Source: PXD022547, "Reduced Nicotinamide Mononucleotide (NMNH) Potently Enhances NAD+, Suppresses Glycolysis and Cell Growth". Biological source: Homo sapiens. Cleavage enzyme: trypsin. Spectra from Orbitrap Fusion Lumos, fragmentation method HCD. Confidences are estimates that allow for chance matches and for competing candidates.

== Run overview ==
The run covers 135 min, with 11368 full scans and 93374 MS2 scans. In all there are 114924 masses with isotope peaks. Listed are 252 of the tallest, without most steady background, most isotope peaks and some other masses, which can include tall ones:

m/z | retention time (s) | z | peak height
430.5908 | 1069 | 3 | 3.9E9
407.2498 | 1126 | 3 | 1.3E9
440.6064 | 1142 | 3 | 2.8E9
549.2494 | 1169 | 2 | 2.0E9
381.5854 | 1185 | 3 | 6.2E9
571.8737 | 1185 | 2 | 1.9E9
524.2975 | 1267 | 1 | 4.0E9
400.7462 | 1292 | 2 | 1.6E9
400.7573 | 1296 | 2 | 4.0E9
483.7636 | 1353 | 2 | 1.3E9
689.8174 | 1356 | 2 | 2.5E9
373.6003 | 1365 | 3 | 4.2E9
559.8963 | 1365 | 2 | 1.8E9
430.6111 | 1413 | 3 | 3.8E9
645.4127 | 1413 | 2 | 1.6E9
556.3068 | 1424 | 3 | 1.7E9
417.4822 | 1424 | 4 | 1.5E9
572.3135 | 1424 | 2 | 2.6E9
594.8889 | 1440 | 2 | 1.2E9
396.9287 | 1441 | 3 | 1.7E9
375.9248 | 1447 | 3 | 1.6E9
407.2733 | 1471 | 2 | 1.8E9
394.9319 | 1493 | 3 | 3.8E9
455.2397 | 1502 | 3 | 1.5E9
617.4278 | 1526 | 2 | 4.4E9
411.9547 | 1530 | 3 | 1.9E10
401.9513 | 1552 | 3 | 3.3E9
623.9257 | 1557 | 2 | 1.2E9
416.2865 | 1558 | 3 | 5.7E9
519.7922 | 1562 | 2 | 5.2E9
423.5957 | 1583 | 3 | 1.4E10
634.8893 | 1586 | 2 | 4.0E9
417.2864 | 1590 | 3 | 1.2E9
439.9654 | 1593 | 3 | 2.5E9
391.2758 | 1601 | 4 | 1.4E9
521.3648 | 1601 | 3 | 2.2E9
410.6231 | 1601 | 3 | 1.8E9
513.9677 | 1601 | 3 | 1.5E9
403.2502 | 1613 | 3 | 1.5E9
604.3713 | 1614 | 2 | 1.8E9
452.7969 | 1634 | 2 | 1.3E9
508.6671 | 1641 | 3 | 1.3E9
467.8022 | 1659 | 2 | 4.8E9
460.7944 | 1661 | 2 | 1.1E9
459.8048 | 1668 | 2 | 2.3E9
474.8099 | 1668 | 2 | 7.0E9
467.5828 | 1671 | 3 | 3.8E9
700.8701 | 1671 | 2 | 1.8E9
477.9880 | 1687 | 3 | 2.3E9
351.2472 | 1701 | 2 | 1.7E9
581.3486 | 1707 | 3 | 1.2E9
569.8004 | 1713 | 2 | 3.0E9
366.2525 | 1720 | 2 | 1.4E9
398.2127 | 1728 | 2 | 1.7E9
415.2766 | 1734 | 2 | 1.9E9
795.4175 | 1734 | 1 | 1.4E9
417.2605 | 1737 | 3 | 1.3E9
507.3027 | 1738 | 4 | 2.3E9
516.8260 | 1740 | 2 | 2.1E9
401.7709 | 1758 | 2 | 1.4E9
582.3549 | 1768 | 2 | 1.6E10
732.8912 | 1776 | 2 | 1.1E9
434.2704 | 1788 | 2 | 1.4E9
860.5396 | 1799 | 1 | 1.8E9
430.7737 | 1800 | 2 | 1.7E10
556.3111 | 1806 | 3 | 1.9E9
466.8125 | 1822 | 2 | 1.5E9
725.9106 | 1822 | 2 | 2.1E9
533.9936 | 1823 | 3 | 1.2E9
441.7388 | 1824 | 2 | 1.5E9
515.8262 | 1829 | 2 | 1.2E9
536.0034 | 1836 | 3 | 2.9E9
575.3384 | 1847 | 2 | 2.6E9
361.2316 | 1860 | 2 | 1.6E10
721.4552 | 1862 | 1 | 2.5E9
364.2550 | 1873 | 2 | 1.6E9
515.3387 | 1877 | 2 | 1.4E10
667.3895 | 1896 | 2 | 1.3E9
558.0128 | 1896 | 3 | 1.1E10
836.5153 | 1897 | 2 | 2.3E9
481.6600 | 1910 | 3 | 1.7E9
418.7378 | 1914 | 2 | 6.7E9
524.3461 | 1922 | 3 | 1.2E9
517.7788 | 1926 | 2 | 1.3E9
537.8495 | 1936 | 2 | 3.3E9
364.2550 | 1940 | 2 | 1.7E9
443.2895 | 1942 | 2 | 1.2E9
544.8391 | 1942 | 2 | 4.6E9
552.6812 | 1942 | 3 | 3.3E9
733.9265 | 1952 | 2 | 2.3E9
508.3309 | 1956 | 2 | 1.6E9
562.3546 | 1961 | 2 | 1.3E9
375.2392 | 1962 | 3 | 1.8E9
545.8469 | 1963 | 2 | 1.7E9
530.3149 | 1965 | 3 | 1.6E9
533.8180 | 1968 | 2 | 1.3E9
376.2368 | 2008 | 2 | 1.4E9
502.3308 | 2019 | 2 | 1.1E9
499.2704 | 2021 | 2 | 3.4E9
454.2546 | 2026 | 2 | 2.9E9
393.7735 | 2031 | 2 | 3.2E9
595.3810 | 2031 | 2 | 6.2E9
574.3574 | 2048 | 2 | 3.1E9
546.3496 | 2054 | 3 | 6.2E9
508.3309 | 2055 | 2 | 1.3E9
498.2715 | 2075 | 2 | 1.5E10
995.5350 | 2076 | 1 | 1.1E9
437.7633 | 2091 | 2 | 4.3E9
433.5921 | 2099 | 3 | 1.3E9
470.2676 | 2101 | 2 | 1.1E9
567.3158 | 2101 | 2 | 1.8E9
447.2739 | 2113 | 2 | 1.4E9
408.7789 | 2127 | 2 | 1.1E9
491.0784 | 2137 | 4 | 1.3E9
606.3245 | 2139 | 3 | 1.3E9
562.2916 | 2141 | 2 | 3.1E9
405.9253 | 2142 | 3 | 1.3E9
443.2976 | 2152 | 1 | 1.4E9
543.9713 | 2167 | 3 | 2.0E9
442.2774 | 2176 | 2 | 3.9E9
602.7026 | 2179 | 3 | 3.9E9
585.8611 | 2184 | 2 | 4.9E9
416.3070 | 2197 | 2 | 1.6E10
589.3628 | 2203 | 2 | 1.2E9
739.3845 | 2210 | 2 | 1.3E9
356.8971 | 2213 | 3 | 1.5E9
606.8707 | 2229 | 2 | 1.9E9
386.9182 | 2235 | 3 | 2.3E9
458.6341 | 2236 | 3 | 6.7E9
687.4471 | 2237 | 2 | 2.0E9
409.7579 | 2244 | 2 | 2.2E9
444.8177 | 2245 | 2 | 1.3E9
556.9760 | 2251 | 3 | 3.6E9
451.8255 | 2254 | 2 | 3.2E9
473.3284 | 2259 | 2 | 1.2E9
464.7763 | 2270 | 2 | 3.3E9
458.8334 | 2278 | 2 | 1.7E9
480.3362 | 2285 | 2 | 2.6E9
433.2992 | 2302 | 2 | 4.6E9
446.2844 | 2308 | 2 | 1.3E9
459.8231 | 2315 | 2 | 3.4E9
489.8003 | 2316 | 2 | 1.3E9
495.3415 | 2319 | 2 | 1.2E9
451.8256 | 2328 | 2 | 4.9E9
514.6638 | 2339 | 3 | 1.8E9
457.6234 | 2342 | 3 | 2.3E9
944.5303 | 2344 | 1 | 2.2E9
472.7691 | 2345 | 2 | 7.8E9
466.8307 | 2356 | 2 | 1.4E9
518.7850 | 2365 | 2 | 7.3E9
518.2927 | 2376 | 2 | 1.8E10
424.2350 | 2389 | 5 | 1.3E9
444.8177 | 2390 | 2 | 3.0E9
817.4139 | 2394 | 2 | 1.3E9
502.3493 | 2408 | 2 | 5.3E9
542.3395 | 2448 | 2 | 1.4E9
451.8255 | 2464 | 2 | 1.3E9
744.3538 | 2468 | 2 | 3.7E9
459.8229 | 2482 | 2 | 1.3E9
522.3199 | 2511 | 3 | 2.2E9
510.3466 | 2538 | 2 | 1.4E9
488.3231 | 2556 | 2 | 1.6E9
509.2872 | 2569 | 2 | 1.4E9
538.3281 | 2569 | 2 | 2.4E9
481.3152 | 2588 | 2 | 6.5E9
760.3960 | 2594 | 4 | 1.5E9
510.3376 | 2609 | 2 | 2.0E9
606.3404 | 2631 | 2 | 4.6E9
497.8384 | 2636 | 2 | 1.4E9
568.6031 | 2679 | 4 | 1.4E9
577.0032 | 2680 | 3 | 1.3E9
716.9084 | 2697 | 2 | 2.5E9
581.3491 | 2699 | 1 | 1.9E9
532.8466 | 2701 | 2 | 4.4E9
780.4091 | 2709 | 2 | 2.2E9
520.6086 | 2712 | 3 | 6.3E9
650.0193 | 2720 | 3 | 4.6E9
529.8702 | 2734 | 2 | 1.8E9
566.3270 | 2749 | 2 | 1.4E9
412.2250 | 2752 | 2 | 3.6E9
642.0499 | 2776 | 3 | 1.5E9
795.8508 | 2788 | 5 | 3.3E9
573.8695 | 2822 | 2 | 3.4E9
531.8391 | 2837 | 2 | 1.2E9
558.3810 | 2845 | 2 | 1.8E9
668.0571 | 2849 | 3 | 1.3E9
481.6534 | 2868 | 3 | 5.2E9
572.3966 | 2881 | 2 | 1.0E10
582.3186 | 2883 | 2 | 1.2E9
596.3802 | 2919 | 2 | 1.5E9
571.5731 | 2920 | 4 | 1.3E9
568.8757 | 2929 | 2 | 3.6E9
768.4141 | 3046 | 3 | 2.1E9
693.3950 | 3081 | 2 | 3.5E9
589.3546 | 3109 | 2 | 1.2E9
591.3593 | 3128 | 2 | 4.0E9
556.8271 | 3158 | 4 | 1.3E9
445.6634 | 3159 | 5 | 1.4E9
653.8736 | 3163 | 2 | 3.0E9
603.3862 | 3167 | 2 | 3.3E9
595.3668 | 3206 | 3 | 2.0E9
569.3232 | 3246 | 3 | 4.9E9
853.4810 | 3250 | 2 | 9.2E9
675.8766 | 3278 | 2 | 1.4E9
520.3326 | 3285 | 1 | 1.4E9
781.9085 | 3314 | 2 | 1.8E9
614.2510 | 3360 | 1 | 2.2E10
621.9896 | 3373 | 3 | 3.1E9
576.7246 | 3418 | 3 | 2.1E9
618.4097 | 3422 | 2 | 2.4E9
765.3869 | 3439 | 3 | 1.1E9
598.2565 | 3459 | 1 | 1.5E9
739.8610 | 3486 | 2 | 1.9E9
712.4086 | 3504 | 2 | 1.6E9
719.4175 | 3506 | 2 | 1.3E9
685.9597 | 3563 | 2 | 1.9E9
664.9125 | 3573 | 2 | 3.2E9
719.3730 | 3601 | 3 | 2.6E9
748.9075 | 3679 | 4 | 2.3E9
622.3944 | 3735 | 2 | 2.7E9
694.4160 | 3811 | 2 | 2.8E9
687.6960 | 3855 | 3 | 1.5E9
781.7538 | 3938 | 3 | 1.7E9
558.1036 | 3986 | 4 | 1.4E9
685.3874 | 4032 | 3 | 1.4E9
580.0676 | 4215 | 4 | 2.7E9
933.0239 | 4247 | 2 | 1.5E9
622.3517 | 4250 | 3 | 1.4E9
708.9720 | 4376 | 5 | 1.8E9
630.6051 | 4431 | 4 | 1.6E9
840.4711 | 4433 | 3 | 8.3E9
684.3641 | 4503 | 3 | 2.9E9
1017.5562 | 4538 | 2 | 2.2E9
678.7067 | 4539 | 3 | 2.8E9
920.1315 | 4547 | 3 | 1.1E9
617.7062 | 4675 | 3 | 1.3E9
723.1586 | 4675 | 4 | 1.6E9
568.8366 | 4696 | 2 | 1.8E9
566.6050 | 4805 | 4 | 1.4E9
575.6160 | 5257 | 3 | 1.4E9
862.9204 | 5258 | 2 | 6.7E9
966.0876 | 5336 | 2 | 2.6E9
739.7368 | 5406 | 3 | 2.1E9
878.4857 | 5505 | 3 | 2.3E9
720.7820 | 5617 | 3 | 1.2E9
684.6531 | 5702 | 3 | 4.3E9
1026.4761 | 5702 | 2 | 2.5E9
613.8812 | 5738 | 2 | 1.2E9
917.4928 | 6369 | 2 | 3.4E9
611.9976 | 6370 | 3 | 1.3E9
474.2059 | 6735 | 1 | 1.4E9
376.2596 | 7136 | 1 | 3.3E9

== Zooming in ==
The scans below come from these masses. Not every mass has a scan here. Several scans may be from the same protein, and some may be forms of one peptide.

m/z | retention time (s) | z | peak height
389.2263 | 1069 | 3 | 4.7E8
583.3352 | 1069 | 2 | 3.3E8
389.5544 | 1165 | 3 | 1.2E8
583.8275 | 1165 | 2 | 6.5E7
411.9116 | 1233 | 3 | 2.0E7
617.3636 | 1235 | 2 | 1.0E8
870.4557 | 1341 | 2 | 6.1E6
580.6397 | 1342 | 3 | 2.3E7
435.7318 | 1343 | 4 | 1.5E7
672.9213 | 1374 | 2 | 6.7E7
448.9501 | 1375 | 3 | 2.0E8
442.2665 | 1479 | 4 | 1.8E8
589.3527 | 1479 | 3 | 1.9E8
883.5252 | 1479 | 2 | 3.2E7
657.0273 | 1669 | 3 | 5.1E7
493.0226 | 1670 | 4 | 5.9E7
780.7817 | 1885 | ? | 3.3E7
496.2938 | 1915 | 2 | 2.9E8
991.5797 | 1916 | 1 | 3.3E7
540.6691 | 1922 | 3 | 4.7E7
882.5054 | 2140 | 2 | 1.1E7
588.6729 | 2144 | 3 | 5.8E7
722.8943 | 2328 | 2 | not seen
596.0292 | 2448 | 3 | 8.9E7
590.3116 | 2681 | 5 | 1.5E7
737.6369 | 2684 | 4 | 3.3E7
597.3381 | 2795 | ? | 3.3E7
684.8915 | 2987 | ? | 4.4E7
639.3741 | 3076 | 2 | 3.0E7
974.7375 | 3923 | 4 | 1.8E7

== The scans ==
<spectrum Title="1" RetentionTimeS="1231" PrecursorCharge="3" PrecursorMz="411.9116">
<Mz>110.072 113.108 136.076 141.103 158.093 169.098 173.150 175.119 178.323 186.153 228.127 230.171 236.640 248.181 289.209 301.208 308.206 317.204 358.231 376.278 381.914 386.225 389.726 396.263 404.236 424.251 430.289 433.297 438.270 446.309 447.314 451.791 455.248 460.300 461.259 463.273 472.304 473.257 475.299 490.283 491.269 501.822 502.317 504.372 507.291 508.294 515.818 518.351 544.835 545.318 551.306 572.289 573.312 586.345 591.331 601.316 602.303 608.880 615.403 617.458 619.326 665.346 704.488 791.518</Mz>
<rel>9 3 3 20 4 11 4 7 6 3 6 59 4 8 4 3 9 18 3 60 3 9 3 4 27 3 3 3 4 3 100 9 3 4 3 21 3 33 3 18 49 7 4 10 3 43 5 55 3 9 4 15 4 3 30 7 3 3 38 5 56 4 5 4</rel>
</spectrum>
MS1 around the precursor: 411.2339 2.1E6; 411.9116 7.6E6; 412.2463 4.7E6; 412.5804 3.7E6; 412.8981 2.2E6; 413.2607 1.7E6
ID: (tmt)-SSSQPAAK(tmt), 99%
From: Metastasis-associated protein MTA2 (MTA2, O94776)
Identified fragments:
ion	m/z
y2	447.314
y1	376.278
whole tag	230.171
b4	619.326
y3	518.351
b3	491.269
y4	615.403
b3-H2O	473.257
a4	591.331
b2	404.236
a3	463.273
internal PA-CO	141.103
b1	317.204
internal PA	169.098
b2-H2O	386.225
y4 2+	308.206
b4-H2O	601.316
a1	289.209
b4-NH3	602.303
y2-NH3	430.289

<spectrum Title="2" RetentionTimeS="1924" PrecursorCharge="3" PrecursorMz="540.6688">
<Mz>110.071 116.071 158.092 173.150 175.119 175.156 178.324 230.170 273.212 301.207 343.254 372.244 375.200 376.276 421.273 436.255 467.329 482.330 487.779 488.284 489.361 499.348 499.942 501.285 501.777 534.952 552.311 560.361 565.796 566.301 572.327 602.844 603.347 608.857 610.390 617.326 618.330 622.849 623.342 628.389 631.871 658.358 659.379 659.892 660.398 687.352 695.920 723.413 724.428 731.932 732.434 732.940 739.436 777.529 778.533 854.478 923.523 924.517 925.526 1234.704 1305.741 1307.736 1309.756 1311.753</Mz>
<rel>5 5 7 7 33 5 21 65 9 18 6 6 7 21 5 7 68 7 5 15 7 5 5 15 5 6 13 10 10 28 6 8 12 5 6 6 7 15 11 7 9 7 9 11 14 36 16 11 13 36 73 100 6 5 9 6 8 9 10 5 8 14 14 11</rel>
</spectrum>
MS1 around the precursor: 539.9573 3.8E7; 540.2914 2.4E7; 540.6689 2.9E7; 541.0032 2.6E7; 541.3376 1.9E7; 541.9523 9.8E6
ID: (tmt)-AAEADSK(tmt)LK(tmt), 99%
From: Metastasis-associated protein MTA2 (MTA2, O94776)
Identified fragments:
ion	m/z
y4 2+	467.329
whole tag	230.170
b5	687.352
y1	376.276
b1	301.207
b3	501.285
y8 2+	660.398
y6 2+	560.361
a1	273.212
y2	489.361
b2	372.244
b4	572.327

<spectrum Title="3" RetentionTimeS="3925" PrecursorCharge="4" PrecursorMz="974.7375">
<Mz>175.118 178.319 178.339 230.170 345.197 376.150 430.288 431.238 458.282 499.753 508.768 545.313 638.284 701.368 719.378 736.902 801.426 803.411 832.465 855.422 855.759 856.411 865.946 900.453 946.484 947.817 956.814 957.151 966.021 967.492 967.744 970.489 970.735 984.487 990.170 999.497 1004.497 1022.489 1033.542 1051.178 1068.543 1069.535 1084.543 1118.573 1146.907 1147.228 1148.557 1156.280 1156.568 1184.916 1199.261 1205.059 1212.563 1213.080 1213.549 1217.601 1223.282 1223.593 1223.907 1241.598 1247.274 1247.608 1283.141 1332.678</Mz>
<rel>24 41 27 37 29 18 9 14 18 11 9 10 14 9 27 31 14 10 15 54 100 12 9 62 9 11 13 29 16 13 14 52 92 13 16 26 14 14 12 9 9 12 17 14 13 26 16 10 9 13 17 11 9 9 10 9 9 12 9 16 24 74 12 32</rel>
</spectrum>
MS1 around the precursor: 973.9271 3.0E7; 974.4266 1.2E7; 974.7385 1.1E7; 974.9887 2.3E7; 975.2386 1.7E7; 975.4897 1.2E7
ID: (tmt)-DISSSLNSLADSNAREFEEESK(tmt)QPGVSEQQR, 99%
From: Metastasis-associated protein MTA2 (MTA2, O94776)
Identified fragments:
ion	m/z
y20 3+ iso1	855.759
p-NH3 4+ iso1	970.735
y8	900.453
y20 3+	855.422
p-NH3 4+	970.489
whole tag	230.170
b11	1332.678
y11 2+	736.902
b1	345.197
b22 3+ iso1	957.151
b5	719.378
b23 3+	999.497
y1	175.118
b2	458.282
b6	832.465
y12 2+	801.426
y3	431.238
b22 3+	956.814
y29 3+	1146.907
b8	1033.542
y7	803.411
b3	545.313
a2	430.288
y13 2+	865.946
y16 2+	1068.543
b20 2+	1212.563
b5-H2O	701.368

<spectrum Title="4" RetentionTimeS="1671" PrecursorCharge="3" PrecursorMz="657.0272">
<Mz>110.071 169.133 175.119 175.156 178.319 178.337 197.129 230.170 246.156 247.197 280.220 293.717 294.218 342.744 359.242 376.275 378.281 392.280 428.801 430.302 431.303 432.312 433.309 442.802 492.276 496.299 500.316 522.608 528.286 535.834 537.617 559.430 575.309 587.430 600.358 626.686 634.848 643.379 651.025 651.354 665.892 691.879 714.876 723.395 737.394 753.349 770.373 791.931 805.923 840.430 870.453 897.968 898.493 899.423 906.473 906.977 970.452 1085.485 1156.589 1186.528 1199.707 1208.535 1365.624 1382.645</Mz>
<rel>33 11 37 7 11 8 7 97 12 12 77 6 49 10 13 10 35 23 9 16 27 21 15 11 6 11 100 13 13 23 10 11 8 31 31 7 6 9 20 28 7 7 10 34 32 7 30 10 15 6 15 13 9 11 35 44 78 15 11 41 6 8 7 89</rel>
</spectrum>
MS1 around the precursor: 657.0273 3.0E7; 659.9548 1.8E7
ID: (tmt)-K(tmt)PVTDAENC(cam)HLAR, 99%
From: Serotransferrin (TF, Q29443, Bos taurus), a common contaminant
Identified fragments:
ion	m/z
b5 2+	500.316
whole tag	230.170
y12	1382.645
y8	970.452
b1 2+	294.218
y10	1186.528
y1	175.119
imm(H)	110.071
b9 2+	737.394
b1	587.430
b7 2+	600.358
y6	770.373
p-NH3 3+	651.354
b3 2+	392.280
b6 2+	535.834
p-H2O 3+	651.025
b10 2+	805.923
y9	1085.485
y3	359.242
y2	246.156
a1	559.430
b4 2+	442.802
y4	496.299
y7	899.423
internal PV-CO	169.133
b2 2+	342.744
y12-NH3	1365.624
internal PV	197.129
y6-NH3	753.349
b7	1199.707

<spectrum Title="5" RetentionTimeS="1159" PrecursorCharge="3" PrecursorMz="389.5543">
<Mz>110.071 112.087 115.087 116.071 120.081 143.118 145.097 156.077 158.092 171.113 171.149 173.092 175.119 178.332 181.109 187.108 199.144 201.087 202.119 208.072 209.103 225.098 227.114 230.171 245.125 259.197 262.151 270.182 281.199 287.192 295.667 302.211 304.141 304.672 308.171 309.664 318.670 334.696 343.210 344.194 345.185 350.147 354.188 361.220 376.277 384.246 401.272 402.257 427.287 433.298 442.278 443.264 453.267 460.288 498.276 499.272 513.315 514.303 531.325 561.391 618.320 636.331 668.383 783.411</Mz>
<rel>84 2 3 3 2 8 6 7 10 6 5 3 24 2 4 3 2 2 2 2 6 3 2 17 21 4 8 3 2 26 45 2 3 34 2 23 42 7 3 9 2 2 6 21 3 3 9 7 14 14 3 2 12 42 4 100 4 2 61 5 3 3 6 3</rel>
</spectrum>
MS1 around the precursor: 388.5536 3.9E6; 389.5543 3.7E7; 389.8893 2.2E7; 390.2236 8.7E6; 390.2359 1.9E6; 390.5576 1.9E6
ID: (tmt)-GPN(deam)HAVVSR, 99%
From: Serotransferrin (TF, Q29443, Bos taurus), a common contaminant
Identified fragments:
ion	m/z
b3	499.272
imm(H)	110.071
y5	531.325
y4	460.288
b4 2+	318.670
b1	287.192
y1	175.119
b4-H2O 2+	309.664
y2-NH3	245.125
y3	361.220
whole tag	230.171
y1-NH3	158.092
y3-NH3	344.194
internal AV-CO	143.118
y2	262.151
y6 2+	334.696
b5 2+	354.188
y6	668.383
internal HA	209.103
internal AV	171.113
internal VV-CO	171.149
a1	259.197
y5-H2O	513.315
internal HA-CO	181.109
b4	636.331
b2	384.246
y4-H2O	442.278
internal AVV	270.182
b4-H2O	618.320
internal VS	187.108
y3-H2O	343.210
y7	783.411
b5-H2O 2+	345.185
internal VV	199.144
y4-NH3	443.264
internal PN(deam)H	350.147
imm(R-NH3)	112.087
y5-NH3	514.303
internal HAV	308.171

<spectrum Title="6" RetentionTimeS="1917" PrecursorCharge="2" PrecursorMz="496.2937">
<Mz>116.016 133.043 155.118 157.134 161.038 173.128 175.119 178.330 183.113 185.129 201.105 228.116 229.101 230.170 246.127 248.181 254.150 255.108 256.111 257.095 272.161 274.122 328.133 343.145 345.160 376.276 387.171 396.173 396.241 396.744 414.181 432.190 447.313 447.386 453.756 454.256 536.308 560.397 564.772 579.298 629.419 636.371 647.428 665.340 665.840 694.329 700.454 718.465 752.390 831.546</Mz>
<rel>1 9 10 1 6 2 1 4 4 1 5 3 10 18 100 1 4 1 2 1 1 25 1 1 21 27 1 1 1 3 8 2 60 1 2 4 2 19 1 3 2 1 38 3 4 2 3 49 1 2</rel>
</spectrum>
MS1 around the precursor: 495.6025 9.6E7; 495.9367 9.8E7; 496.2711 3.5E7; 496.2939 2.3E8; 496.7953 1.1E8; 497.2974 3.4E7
ID: C(cam)LASIAK(tmt), 99%
From: Serotransferrin (TF, Q29443, Bos taurus), a common contaminant
Identified fragments:
ion	m/z
a2	246.127
y2	447.313
y5	718.465
y4	647.428
y1	376.276
b2	274.122
b3	345.160
y3	560.397
whole tag	230.170
a1	133.043
b4-H2O	414.181
internal LAS-H2O	254.150
y5-H2O	700.454
b4	432.190
y6	831.546
y4-H2O	629.419
b2-H2O	256.111
internal LAS	272.161
internal LA	185.129
internal LA-CO	157.134

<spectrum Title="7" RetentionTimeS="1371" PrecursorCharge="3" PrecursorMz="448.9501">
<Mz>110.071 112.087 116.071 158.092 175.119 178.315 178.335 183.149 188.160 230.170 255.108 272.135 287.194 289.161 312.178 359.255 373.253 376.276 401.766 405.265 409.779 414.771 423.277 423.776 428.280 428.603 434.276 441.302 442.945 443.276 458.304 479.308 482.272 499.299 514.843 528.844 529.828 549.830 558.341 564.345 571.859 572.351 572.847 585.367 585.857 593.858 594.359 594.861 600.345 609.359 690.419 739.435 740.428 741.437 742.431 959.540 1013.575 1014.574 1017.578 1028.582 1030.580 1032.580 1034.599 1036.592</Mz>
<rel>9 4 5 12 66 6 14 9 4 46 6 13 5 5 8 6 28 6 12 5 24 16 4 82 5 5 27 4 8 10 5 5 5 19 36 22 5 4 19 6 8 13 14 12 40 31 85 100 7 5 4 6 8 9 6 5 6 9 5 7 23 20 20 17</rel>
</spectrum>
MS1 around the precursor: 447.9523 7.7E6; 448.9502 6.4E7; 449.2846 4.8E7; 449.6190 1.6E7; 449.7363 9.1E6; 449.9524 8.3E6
ID: (tmt)-GTK(tmt)TPINR, 99%
From: Metastasis-associated protein MTA2 (MTA2, O94776)
Identified fragments:
ion	m/z
b4 2+	423.776
y1	175.119
whole tag	230.170
b7 2+	585.857
b3 2+	373.253
b6 2+	528.844
y4	499.299
b4-H2O 2+	414.771
y2-NH3	272.135
y1-NH3	158.092
p-NH3 3+	443.276
p-H2O 3+	442.945
y5	600.345
y2	289.161
b1	287.194
y7 2+	529.828
y6 2+	479.308
y4-NH3	482.272
imm(R-NH3)	112.087

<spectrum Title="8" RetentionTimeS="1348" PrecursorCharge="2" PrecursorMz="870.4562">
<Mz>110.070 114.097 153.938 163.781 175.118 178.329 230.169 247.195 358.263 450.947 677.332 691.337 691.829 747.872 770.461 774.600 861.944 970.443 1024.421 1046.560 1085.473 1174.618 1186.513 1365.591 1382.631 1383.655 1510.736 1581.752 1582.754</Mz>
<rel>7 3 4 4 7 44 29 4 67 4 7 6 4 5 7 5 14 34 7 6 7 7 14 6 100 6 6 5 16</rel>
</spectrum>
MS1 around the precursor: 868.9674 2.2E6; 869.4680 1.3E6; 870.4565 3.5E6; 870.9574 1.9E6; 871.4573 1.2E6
Relative to scan 4, this peptide measures about 229.16 Da lighter. Shared peaks include scan 4's y1, y8, y9, y10 and y12. Moved by the same mass, divided by the ion's charge: scan 4's b1 to 358.263, b10 2+ to 691.337.
ID: (tmt)-KPVTDAENC(cam)HLAR, 90% / K(tmt)PVTDAENC(cam)HLAR, 5%
The doubt is over which residue is modified.
From: Serotransferrin (TF, Q29443, Bos taurus), a common contaminant
Identified fragments (first sequence):
ion	m/z
y12	1382.631
b1	358.263
y8	970.443
whole tag	230.169
p-NH3 2+	861.944
y10	1186.513
y9	1085.473
imm(H)	110.070
y1	175.118
b5	770.461
y12-NH3	1365.591
b10 2+	691.337
b11 2+	747.872
y12 2+	691.829

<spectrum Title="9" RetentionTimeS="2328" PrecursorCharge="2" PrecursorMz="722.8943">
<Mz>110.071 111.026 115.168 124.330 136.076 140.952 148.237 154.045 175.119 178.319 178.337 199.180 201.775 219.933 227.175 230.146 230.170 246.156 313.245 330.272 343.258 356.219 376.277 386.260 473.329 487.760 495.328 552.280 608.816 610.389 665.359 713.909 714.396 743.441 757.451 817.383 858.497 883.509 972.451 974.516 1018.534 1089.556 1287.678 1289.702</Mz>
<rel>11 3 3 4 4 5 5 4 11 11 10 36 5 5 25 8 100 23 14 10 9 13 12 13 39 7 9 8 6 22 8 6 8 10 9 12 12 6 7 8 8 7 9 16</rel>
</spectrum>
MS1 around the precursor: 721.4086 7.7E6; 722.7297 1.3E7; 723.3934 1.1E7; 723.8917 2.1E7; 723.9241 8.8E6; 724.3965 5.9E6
ID: LLEAC(cam)TFHK(tmt)P, 99%
From: Serotransferrin (TF, Q29443, Bos taurus), a common contaminant
Identified fragments:
ion	m/z
whole tag	230.170
y2	473.329
a2	199.180
b2	227.175
y3	610.389
b3	356.219
b7-H2O	817.383
y5	858.497
imm(H)	110.071
internal TFHK(tmt)	743.441
y4	757.451
y6	1018.534
b9 2+	665.359
b8	972.451
y7	1089.556

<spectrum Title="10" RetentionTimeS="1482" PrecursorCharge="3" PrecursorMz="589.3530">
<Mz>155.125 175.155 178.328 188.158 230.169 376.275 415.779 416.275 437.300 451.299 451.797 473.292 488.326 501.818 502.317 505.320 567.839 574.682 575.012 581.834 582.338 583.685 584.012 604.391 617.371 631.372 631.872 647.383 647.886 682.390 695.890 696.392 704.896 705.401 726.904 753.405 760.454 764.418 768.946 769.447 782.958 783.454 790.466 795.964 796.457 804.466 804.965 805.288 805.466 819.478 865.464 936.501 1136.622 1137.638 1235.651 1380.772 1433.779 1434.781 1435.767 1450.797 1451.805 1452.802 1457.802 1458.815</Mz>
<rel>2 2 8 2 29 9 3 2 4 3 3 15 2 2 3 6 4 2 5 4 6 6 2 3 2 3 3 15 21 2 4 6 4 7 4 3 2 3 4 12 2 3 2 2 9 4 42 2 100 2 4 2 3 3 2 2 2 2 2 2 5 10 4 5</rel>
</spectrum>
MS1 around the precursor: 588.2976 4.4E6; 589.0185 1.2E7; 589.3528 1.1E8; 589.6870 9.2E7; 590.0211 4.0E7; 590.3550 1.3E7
ID: K(tmt)DK(tmt)ATC(cam)VEK(tmt), 85% / (tmt)-KDK(tmt)ATC(cam)VEK(tmt), 15%
The doubt is over which residue is modified.
From: Serotransferrin (TF, Q29443, Bos taurus), a common contaminant
Identified fragments (first sequence):
ion	m/z
whole tag	230.169
y7 2+ iso1	647.886
b2	473.292
y7 2+	647.383
y1	376.275
y8 2+ iso1	705.401
b8 2+ iso1	696.392
y2	505.320
b6 2+ iso1	582.338
y8 2+	704.896
b8 2+	695.890
b6 2+	581.834
y5	865.464
b7 2+ iso1	631.872
b3 2+	415.779
b4 2+ iso1	451.797
y3	604.391
b7 2+	631.372
b4 2+	451.299
y4	764.418
b5 2+ iso1	502.317
y6	936.501
b5 2+	501.818

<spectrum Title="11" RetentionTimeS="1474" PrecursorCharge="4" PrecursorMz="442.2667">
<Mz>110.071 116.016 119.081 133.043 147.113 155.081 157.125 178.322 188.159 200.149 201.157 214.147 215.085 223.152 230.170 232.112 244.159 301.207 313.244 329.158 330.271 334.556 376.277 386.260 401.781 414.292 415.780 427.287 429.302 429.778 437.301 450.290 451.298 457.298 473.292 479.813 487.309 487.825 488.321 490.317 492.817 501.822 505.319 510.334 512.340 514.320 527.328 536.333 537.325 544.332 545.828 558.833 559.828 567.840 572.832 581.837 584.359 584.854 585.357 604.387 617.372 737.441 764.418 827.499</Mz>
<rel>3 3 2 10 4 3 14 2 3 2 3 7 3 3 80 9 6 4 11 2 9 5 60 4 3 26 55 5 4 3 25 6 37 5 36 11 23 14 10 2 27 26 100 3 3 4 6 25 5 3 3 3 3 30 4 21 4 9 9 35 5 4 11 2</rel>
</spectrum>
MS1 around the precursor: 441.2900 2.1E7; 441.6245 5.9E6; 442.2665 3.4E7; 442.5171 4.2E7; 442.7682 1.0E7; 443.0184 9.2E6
Same neutral mass as scan 10, in a different charge state and at about the same time. Shared peaks include scan 10's b3 2+, b4 2+, b5 2+, b6 2+, y1, y2, y3 and y4.
ID: K(tmt)DK(tmt)ATC(cam)VEK(tmt), 55% / (tmt)-KDK(tmt)ATC(cam)VEK(tmt), 40%
The doubt is over which residue is modified.
From: Serotransferrin (TF, Q29443, Bos taurus), a common contaminant
Identified fragments (first sequence):
ion	m/z
y2	505.319
whole tag	230.170
y1	376.277
b3 2+	415.780
b4 2+	451.298
b2	473.292
y3	604.387
b5-H2O 2+	492.817
b5 2+	501.822
y2-H2O	487.309
b6 2+	581.837
y4	764.418
imm(C(cam))	133.043
a1	330.271
y2-H2O 2+	244.159
internal K(tmt)A	429.302
b6-H2O 2+	572.832
internal DK(tmt)A	544.332

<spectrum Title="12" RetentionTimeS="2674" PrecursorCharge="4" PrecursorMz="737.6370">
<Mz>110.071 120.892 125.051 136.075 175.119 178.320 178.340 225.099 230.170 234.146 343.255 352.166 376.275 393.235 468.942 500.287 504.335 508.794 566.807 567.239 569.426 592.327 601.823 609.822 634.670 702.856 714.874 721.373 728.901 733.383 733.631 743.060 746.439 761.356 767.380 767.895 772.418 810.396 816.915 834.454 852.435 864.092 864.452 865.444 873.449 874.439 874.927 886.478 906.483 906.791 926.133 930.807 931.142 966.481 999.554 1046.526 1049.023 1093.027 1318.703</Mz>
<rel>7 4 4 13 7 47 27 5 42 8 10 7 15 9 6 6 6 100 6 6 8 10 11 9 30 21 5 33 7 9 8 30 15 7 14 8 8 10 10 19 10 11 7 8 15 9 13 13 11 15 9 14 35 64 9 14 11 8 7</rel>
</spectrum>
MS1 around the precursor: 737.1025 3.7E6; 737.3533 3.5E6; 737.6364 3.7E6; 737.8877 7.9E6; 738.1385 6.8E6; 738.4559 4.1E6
ID: (tmt)-YQAEIPDRLVEGESDNRNQQK(tmt), 99%
From: Metastasis-associated protein MTA2 (MTA2, O94776)
Identified fragments:
ion	m/z
y6 2+	508.794
b15 2+	966.481
whole tag	230.170
b4	721.373
y14 3+	634.670
y17 3+	743.060
y10 2+	702.856
b5	834.454
y13 2+	873.449
y4	746.439
y1	376.275
b7	1046.526
y11 2+	767.380
imm(Y)	136.075
b8 2+	601.823
y16-NH3 2+	1049.023
y12 2+	816.915
y20 3+	852.435
b3	592.327
y8 2+	609.822
p-NH3 4+	733.383
y6-NH3	999.554
b1	393.235
b13 2+	865.444
b17-NH3 2+	1093.027
p-NH3 4+ iso1	733.631
b11 2+	772.418
y13-H2O 2+	864.452
y6-NH3 2+	500.287
y2	504.335

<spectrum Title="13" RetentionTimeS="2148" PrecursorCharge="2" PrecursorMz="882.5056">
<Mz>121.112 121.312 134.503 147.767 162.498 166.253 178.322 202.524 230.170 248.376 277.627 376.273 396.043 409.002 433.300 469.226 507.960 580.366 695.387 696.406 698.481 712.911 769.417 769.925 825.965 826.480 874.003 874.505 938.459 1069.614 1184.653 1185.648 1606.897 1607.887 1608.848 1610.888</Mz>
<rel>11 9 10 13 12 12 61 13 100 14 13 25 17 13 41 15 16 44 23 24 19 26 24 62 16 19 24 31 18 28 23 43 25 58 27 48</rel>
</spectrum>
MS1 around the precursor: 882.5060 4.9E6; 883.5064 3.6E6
ID: ILNK(tmt)QQDDFGK(tmt), 99%
From: Serotransferrin (TF, Q29443, Bos taurus), a common contaminant
Identified fragments:
ion	m/z
whole tag	230.170
y3	580.366
y2	433.300
p-NH3 2+ iso1	874.505
b7	1069.614
y1	376.273
y9 2+	769.417
p-NH3 2+	874.003
b8	1184.653
y4	695.387
b4	698.481
y10 2+	825.965

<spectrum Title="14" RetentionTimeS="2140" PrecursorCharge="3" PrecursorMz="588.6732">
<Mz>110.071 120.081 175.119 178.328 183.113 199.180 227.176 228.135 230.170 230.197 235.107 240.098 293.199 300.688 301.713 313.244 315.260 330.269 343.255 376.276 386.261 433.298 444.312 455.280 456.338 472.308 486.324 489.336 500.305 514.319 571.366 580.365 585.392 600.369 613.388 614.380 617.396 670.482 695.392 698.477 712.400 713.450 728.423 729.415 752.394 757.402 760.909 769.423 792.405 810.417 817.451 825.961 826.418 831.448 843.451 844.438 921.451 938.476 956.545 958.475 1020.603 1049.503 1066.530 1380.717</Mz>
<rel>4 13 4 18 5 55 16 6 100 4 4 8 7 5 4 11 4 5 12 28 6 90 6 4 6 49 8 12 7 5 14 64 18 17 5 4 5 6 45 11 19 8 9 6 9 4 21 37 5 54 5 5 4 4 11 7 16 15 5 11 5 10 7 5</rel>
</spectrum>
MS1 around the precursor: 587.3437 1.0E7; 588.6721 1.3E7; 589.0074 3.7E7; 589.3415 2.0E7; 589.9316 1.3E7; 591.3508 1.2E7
The same neutral mass as scan 13, at another charge and at about the same time. Recurring here: that scan's b4, y1, y2, y3, y4, y9 2+ and y10 2+.
ID: ILNK(tmt)QQDDFGK(tmt), 99%
From: Serotransferrin (TF, Q29443, Bos taurus), a common contaminant
Identified fragments:
ion	m/z
whole tag	230.170
y2	433.298
y3	580.365
a2	199.180
y5	810.417
internal NK(tmt)	472.308
y4	695.392
y9 2+	769.423
y1	376.276
y9-NH3 2+	760.909
y8 2+	712.400
internal LNK(tmt)	585.392
internal NK(tmt)Q	600.369
y6-NH3	921.451
b2	227.176
y6	938.476
imm(F)	120.081
b4	698.477
y7-NH3	1049.503
internal NK(tmt)QQ	728.423
internal K(tmt)Q	486.324
internal LNK(tmt)Q	713.450
y7	1066.530
internal LN	228.135
internal NK(tmt)-CO	444.312
a4	670.482
y10 2+	825.961
y10-NH3 2+	817.451
y5-H2O	792.405
internal K(tmt)QQ	614.380

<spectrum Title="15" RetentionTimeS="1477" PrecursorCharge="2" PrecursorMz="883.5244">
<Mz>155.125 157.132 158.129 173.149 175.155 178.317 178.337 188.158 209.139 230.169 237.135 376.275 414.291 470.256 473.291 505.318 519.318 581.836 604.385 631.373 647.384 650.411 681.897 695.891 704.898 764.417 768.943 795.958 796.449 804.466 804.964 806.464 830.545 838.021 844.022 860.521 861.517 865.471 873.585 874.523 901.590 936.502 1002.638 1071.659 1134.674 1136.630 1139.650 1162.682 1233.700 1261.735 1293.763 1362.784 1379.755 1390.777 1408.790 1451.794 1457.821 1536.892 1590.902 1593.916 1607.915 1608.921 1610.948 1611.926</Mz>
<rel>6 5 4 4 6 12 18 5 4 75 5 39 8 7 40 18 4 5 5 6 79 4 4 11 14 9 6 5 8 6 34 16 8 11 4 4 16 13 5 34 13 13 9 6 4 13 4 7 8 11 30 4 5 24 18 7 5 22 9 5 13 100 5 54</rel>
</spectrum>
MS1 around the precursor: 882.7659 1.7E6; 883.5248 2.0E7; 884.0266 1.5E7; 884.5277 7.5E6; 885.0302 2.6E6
The same neutral mass as scan 10, in a different charge state and at about the same time. A modification may sit on another residue here, which would move the fragments between the two sites. The peaks in common include that scan's y1, y2, y3, y4, y5, y6, y7 2+ and y8 2+.
ID: (tmt)-KDK(tmt)ATC(cam)VEK(tmt), 55% / K(tmt)DK(tmt)ATC(cam)VEK(tmt), 40%
The doubt is over which residue is modified.
From: Serotransferrin (TF, Q29443, Bos taurus), a common contaminant
Identified fragments (first sequence):
ion	m/z
y7 2+	647.384
whole tag	230.169
b2	473.291
y1	376.275
p-H2O 2+	874.523
y7	1293.763
b8	1390.777
y8	1408.790
y2	505.318
y8 2+	704.898
y5	865.471
b4	901.590
y6	936.502
b7	1261.735
b8 2+	695.891
y4	764.417
b5	1002.638
b3	830.545
b7 2+	631.373
y3	604.385
b6 2+	581.836
a8	1362.784

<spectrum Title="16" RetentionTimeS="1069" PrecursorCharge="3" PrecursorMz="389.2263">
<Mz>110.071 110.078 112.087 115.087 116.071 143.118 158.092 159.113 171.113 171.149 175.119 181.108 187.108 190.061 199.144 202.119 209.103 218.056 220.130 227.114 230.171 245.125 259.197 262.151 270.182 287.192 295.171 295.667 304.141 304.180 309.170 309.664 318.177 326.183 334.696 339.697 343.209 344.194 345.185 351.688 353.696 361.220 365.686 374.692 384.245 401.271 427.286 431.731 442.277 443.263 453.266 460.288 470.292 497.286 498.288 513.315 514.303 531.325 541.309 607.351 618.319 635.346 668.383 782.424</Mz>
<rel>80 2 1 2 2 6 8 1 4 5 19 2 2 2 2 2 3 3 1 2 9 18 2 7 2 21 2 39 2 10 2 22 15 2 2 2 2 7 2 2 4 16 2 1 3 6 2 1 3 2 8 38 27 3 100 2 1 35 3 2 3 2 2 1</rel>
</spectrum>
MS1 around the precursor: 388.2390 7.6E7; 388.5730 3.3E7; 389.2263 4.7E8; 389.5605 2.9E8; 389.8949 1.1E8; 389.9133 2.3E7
Relative to scan 5, the neutral mass is about 0.98 Da lighter. Recurring here: scan 5's b2, y1, y2, y3, y4, y5, y6 and y6 2+. Shifted by that mass, divided by the ion's charge: that scan's b3 to 498.288, b4 to 635.346, b4 2+ to 318.177, b5 2+ to 353.696, y7 to 782.424.
ID: (tmt)-GPNHAVVSR, 99%
From: Serotransferrin (TF, Q29443, Bos taurus), a common contaminant
Identified fragments:
ion	m/z
b3	498.288
imm(H)	110.071
y4	460.288
y5	531.325
a3	470.292
b4-NH3 2+	309.664
b1	287.192
y1	175.119
y2-NH3	245.125
y3	361.220
b4 2+	318.177
whole tag	230.171
y1-NH3	158.092
y3-NH3	344.194
y2	262.151
internal AV-CO	143.118
internal VV-CO	171.149
internal AV	171.113
b5 2+	353.696
b4-NH3	618.319
internal HA	209.103
b2	384.245
y4-H2O	442.277
b4-H2O 2+	309.170
a1	259.197
a4	607.351
y5-H2O	513.315
b4	635.346
y6 2+	334.696
y6	668.383
internal VV	199.144
internal VS	187.108
y3-H2O	343.209
b5-NH3 2+	345.185
internal HA-CO	181.108
y6-NH3 2+	326.183
y4-NH3	443.263
internal AVV	270.182
imm(R-NH3)	112.087
internal VS-CO	159.113
y5-NH3	514.303
y7	782.424
y8-NH3 2+	431.731

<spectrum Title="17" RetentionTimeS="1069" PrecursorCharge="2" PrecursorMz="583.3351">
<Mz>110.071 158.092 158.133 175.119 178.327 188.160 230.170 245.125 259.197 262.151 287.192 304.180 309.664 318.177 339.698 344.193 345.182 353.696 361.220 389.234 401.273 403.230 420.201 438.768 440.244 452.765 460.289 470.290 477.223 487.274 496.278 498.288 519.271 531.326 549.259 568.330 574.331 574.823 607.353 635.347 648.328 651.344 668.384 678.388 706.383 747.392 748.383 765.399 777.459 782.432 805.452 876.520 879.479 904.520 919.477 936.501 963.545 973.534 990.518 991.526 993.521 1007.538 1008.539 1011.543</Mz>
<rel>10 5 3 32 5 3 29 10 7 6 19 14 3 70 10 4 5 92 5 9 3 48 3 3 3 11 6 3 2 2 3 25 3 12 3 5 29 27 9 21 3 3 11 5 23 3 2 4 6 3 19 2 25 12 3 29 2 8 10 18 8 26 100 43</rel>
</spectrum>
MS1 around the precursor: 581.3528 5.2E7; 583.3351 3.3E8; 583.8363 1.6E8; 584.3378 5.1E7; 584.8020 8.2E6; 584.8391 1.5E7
Same neutral mass as scan 16, at another charge and at about the same time. Shared peaks include scan 16's b5 2+, y1, y2, y3, y4, y5, y6 and y7.
ID: (tmt)-GPNHAVVSR, 99%
From: Serotransferrin (TF, Q29443, Bos taurus), a common contaminant
Identified fragments:
ion	m/z
b5 2+	353.696
b4 2+	318.177
b6 2+	403.230
y1	175.119
p-H2O 2+	574.331
whole tag	230.170
p-NH3 2+	574.823
b3	498.288
y8	879.479
b5	706.383
b4	635.347
b6	805.452
b1	287.192
y5	531.326
b7	904.520
y6	668.384
b7 2+	452.765
y2-NH3	245.125
imm(H)	110.071
a4	607.353
a1	259.197
a6	777.459
y2	262.151
y4	460.289
y3	361.220
y1-NH3	158.092
a5	678.388
b5-NH3 2+	345.182
y3-NH3	344.193
y7-NH3	765.399
b8 2+	496.278
a3	470.290
b4-NH3 2+	309.664
y7	782.432
internal PNHA	420.201
y8 2+	440.244
internal PNHAV	519.271
b8-H2O 2+	487.274

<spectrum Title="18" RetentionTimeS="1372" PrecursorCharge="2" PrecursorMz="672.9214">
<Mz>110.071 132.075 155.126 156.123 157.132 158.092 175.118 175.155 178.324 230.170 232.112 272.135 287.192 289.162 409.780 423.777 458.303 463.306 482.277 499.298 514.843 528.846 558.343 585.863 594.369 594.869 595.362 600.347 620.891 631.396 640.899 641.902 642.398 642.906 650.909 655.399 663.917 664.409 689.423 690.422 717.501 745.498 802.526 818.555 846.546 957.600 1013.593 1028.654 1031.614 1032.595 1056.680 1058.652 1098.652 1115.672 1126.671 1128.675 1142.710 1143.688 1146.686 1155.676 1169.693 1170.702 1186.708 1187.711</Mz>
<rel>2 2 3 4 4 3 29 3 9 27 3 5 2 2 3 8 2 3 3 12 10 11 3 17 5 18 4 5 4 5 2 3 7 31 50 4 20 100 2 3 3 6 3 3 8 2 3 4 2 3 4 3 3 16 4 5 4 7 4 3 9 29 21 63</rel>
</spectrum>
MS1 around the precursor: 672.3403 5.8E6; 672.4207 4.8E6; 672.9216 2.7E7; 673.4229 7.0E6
Same neutral mass as scan 7, in a different charge state and at about the same time. The peaks in common include that scan's b1, b4 2+, b6 2+, b7 2+, y1, y2, y4 and y5.
ID: (tmt)-GTK(tmt)TPINR, 99%
From: Metastasis-associated protein MTA2 (MTA2, O94776)
Identified fragments:
ion	m/z
p-NH3 2+	664.409
y1	175.118
whole tag	230.170
p-H2O 2+	663.917
b7 2+	585.863
y4	499.298
b6 2+	528.846
b4	846.546
b4 2+	423.777
b3	745.498
y2-NH3	272.135
y5	600.347
b6	1056.680
y4-NH3	482.277
a3	717.501
a4	818.555
y7	1058.652
y1-NH3	158.092
b1	287.192
y2	289.162
y6	957.600

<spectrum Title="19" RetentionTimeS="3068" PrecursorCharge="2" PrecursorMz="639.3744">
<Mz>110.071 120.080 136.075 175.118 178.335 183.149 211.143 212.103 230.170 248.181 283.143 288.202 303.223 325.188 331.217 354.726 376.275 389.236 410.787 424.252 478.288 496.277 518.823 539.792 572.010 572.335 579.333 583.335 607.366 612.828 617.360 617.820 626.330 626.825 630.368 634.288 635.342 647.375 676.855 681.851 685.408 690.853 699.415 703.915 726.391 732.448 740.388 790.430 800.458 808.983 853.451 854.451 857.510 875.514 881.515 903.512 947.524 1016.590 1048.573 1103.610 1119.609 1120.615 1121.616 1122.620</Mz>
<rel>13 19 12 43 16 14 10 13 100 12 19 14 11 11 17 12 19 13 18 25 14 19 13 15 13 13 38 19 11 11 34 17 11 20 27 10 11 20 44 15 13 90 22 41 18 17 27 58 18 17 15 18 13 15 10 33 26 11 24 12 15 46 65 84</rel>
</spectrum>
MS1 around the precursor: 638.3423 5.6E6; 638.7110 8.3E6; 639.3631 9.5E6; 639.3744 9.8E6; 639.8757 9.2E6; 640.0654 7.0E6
ID: (tmt)-TFTPNIISR, 99%
From: DNA-directed RNA polymerase III subunit RPC4 (POLR3D, P05423)
Identified fragments:
ion	m/z
whole tag	230.170
b5	790.430
y1	175.118
b3	579.333
b6	903.512
p-H2O 2+	630.368
y8	947.524
y6	699.415
imm(F)	120.080
y7	800.458
b1	331.217
a6	875.514
b2	478.288
b8	1103.610
a1	303.223
internal PNI	325.188
b7	1016.590

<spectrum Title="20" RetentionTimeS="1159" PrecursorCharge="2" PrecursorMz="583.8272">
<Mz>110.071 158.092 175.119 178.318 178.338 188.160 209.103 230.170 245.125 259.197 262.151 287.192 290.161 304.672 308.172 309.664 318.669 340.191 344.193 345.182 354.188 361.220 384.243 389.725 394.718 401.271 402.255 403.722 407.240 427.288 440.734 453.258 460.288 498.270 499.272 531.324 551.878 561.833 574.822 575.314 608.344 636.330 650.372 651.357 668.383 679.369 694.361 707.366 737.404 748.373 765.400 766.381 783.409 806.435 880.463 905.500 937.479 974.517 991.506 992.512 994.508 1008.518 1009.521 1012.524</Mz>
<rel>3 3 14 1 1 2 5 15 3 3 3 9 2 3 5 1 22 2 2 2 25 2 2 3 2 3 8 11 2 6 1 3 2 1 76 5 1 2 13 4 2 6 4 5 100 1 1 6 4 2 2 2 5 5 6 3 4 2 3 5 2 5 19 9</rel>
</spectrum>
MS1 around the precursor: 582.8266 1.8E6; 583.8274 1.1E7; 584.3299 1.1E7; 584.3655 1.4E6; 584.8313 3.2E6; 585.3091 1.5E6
The same neutral mass as scan 5, in a different charge state and at about the same time. Shared peaks include that scan's b5 2+, y1, y2, y3, y4, y5, y6 and y7.
ID: (tmt)-GPN(deam)HAVVSR, 99%
From: Serotransferrin (TF, Q29443, Bos taurus), a common contaminant
Identified fragments:
ion	m/z
y6	668.383
b3	499.272
b5 2+	354.188
b4 2+	318.669
whole tag	230.170
y1	175.119
p-H2O 2+	574.822
b6 2+	403.722
b1	287.192
y8	880.463
b4	636.330
b5	707.366
y7	783.409
y5	531.324
b6	806.435
y6-NH3	651.357
internal HAV	308.172
internal HA	209.103
y6-H2O	650.372
p-NH3 2+	575.314
y2-NH3	245.125
b7 2+	453.258
y2	262.151
a1	259.197
b7	905.500
imm(H)	110.071
y1-NH3	158.092
y3	361.220
internal HAVV	407.240
b5-H2O 2+	345.182
y4	460.288
y7-H2O	765.400
b6-H2O 2+	394.718
y7-NH3	766.381
b2	384.243
b8-H2O	974.517
y3-NH3	344.193
y8 2+	440.734
b4-H2O 2+	309.664
a5	679.369

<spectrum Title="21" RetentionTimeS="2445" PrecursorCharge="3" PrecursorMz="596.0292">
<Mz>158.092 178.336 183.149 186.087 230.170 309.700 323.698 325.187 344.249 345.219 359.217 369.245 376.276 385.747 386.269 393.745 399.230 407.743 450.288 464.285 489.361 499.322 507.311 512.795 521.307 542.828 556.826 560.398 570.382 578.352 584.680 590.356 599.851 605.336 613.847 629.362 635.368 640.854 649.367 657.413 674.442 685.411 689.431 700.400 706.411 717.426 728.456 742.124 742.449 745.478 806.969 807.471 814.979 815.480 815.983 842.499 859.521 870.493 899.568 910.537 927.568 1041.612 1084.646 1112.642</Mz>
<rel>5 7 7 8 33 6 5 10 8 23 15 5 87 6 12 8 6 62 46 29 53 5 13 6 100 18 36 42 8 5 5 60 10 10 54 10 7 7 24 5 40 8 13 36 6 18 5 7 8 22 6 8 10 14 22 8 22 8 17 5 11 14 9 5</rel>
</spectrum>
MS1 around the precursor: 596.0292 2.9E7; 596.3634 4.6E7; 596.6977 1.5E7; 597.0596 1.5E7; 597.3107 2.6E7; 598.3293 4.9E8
ID: (tmt)-RPYAPINANAIK(tmt), 99%
From: Metastasis-associated protein MTA2 (MTA2, O94776)
Identified fragments:
ion	m/z
b7 2+	521.307
y1	376.276
b5 2+	407.743
p-NH3 3+	590.356
b9 2+	613.847
y2	489.361
y3	560.398
y4	674.442
b4-NH3	700.400
b8 2+	556.826
whole tag	230.170
b6 2+	464.285
b10 2+	649.367
y6	859.521
y5	745.478
b4	717.426
a6	899.568
b4 2+	359.217
b7	1041.612
a4	689.431
b1	386.269
b6	927.568
internal PIN	325.187
b3-NH3	629.362
b9-NH3 2+	605.336
a8	1084.646
internal NA	186.087
y6-NH3	842.499
b10-NH3 2+	640.854
b5-NH3 2+	399.230
b7-NH3 2+	512.795
b8	1112.642
y4-NH3	657.413
internal NA-CO	158.092
y5-NH3	728.456
b6-NH3	910.537
b3 2+	323.698

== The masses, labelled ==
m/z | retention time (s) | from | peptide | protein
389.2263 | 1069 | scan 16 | (tmt)-GPNHAVVSR | TF of Bos taurus, a contaminant
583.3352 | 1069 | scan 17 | (tmt)-GPNHAVVSR | TF of Bos taurus, a contaminant
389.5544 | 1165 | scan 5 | (tmt)-GPN(deam)HAVVSR | TF of Bos taurus, a contaminant
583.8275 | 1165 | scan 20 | (tmt)-GPN(deam)HAVVSR | TF of Bos taurus, a contaminant
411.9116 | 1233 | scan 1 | (tmt)-SSSQPAAK(tmt) | MTA2
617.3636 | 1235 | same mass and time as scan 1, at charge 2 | (tmt)-SSSQPAAK(tmt) | MTA2
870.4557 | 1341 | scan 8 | (tmt)-KPVTDAENC(cam)HLAR (site uncertain) | TF of Bos taurus, a contaminant
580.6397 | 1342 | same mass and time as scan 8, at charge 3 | (tmt)-KPVTDAENC(cam)HLAR (site uncertain) | TF of Bos taurus, a contaminant
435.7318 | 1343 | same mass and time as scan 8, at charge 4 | (tmt)-KPVTDAENC(cam)HLAR (site uncertain) | TF of Bos taurus, a contaminant
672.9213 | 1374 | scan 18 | (tmt)-GTK(tmt)TPINR | MTA2
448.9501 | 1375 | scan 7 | (tmt)-GTK(tmt)TPINR | MTA2
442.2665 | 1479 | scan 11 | K(tmt)DK(tmt)ATC(cam)VEK(tmt) (site uncertain) | TF of Bos taurus, a contaminant
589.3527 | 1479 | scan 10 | K(tmt)DK(tmt)ATC(cam)VEK(tmt) (site uncertain) | TF of Bos taurus, a contaminant
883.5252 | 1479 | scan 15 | (tmt)-KDK(tmt)ATC(cam)VEK(tmt) (site uncertain) | TF of Bos taurus, a contaminant
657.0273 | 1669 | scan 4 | (tmt)-K(tmt)PVTDAENC(cam)HLAR | TF of Bos taurus, a contaminant
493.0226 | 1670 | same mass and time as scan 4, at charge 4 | (tmt)-K(tmt)PVTDAENC(cam)HLAR | TF of Bos taurus, a contaminant
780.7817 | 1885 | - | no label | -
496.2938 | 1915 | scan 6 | C(cam)LASIAK(tmt) | TF of Bos taurus, a contaminant
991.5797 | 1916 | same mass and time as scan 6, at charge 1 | C(cam)LASIAK(tmt) | TF of Bos taurus, a contaminant
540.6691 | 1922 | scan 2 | (tmt)-AAEADSK(tmt)LK(tmt) | MTA2
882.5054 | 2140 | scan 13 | ILNK(tmt)QQDDFGK(tmt) | TF of Bos taurus, a contaminant
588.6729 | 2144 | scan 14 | ILNK(tmt)QQDDFGK(tmt) | TF of Bos taurus, a contaminant
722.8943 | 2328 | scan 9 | LLEAC(cam)TFHK(tmt)P | TF of Bos taurus, a contaminant
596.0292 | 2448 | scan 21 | (tmt)-RPYAPINANAIK(tmt) | MTA2
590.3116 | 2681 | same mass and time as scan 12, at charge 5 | (tmt)-YQAEIPDRLVEGESDNRNQQK(tmt) | MTA2
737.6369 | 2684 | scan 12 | (tmt)-YQAEIPDRLVEGESDNRNQQK(tmt) | MTA2
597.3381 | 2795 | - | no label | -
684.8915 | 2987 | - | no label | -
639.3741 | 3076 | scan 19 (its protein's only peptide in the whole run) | (tmt)-TFTPNIISR | POLR3D (rests on one peptide)
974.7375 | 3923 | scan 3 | (tmt)-DISSSLNSLADSNAREFEEESK(tmt)QPGVSEQQR | MTA2

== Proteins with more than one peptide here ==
- Scans 1, 2, 3, 7, 12, 18 and 21: 6 peptides of Metastasis-associated protein MTA2 (MTA2, O94776). These scans cover residues 50-80, 153-173, 324-332, 481-492, 537-544 and 585-592 of its 668 residues.
- Scans 4, 5, 6, 8, 9, 10, 11, 13, 14, 15, 16, 17 and 20: 6 peptides of Serotransferrin (TF, Q29443, Bos taurus), a common contaminant. These scans cover residues 595-636, 663-669 and 695-704 of its 704 residues.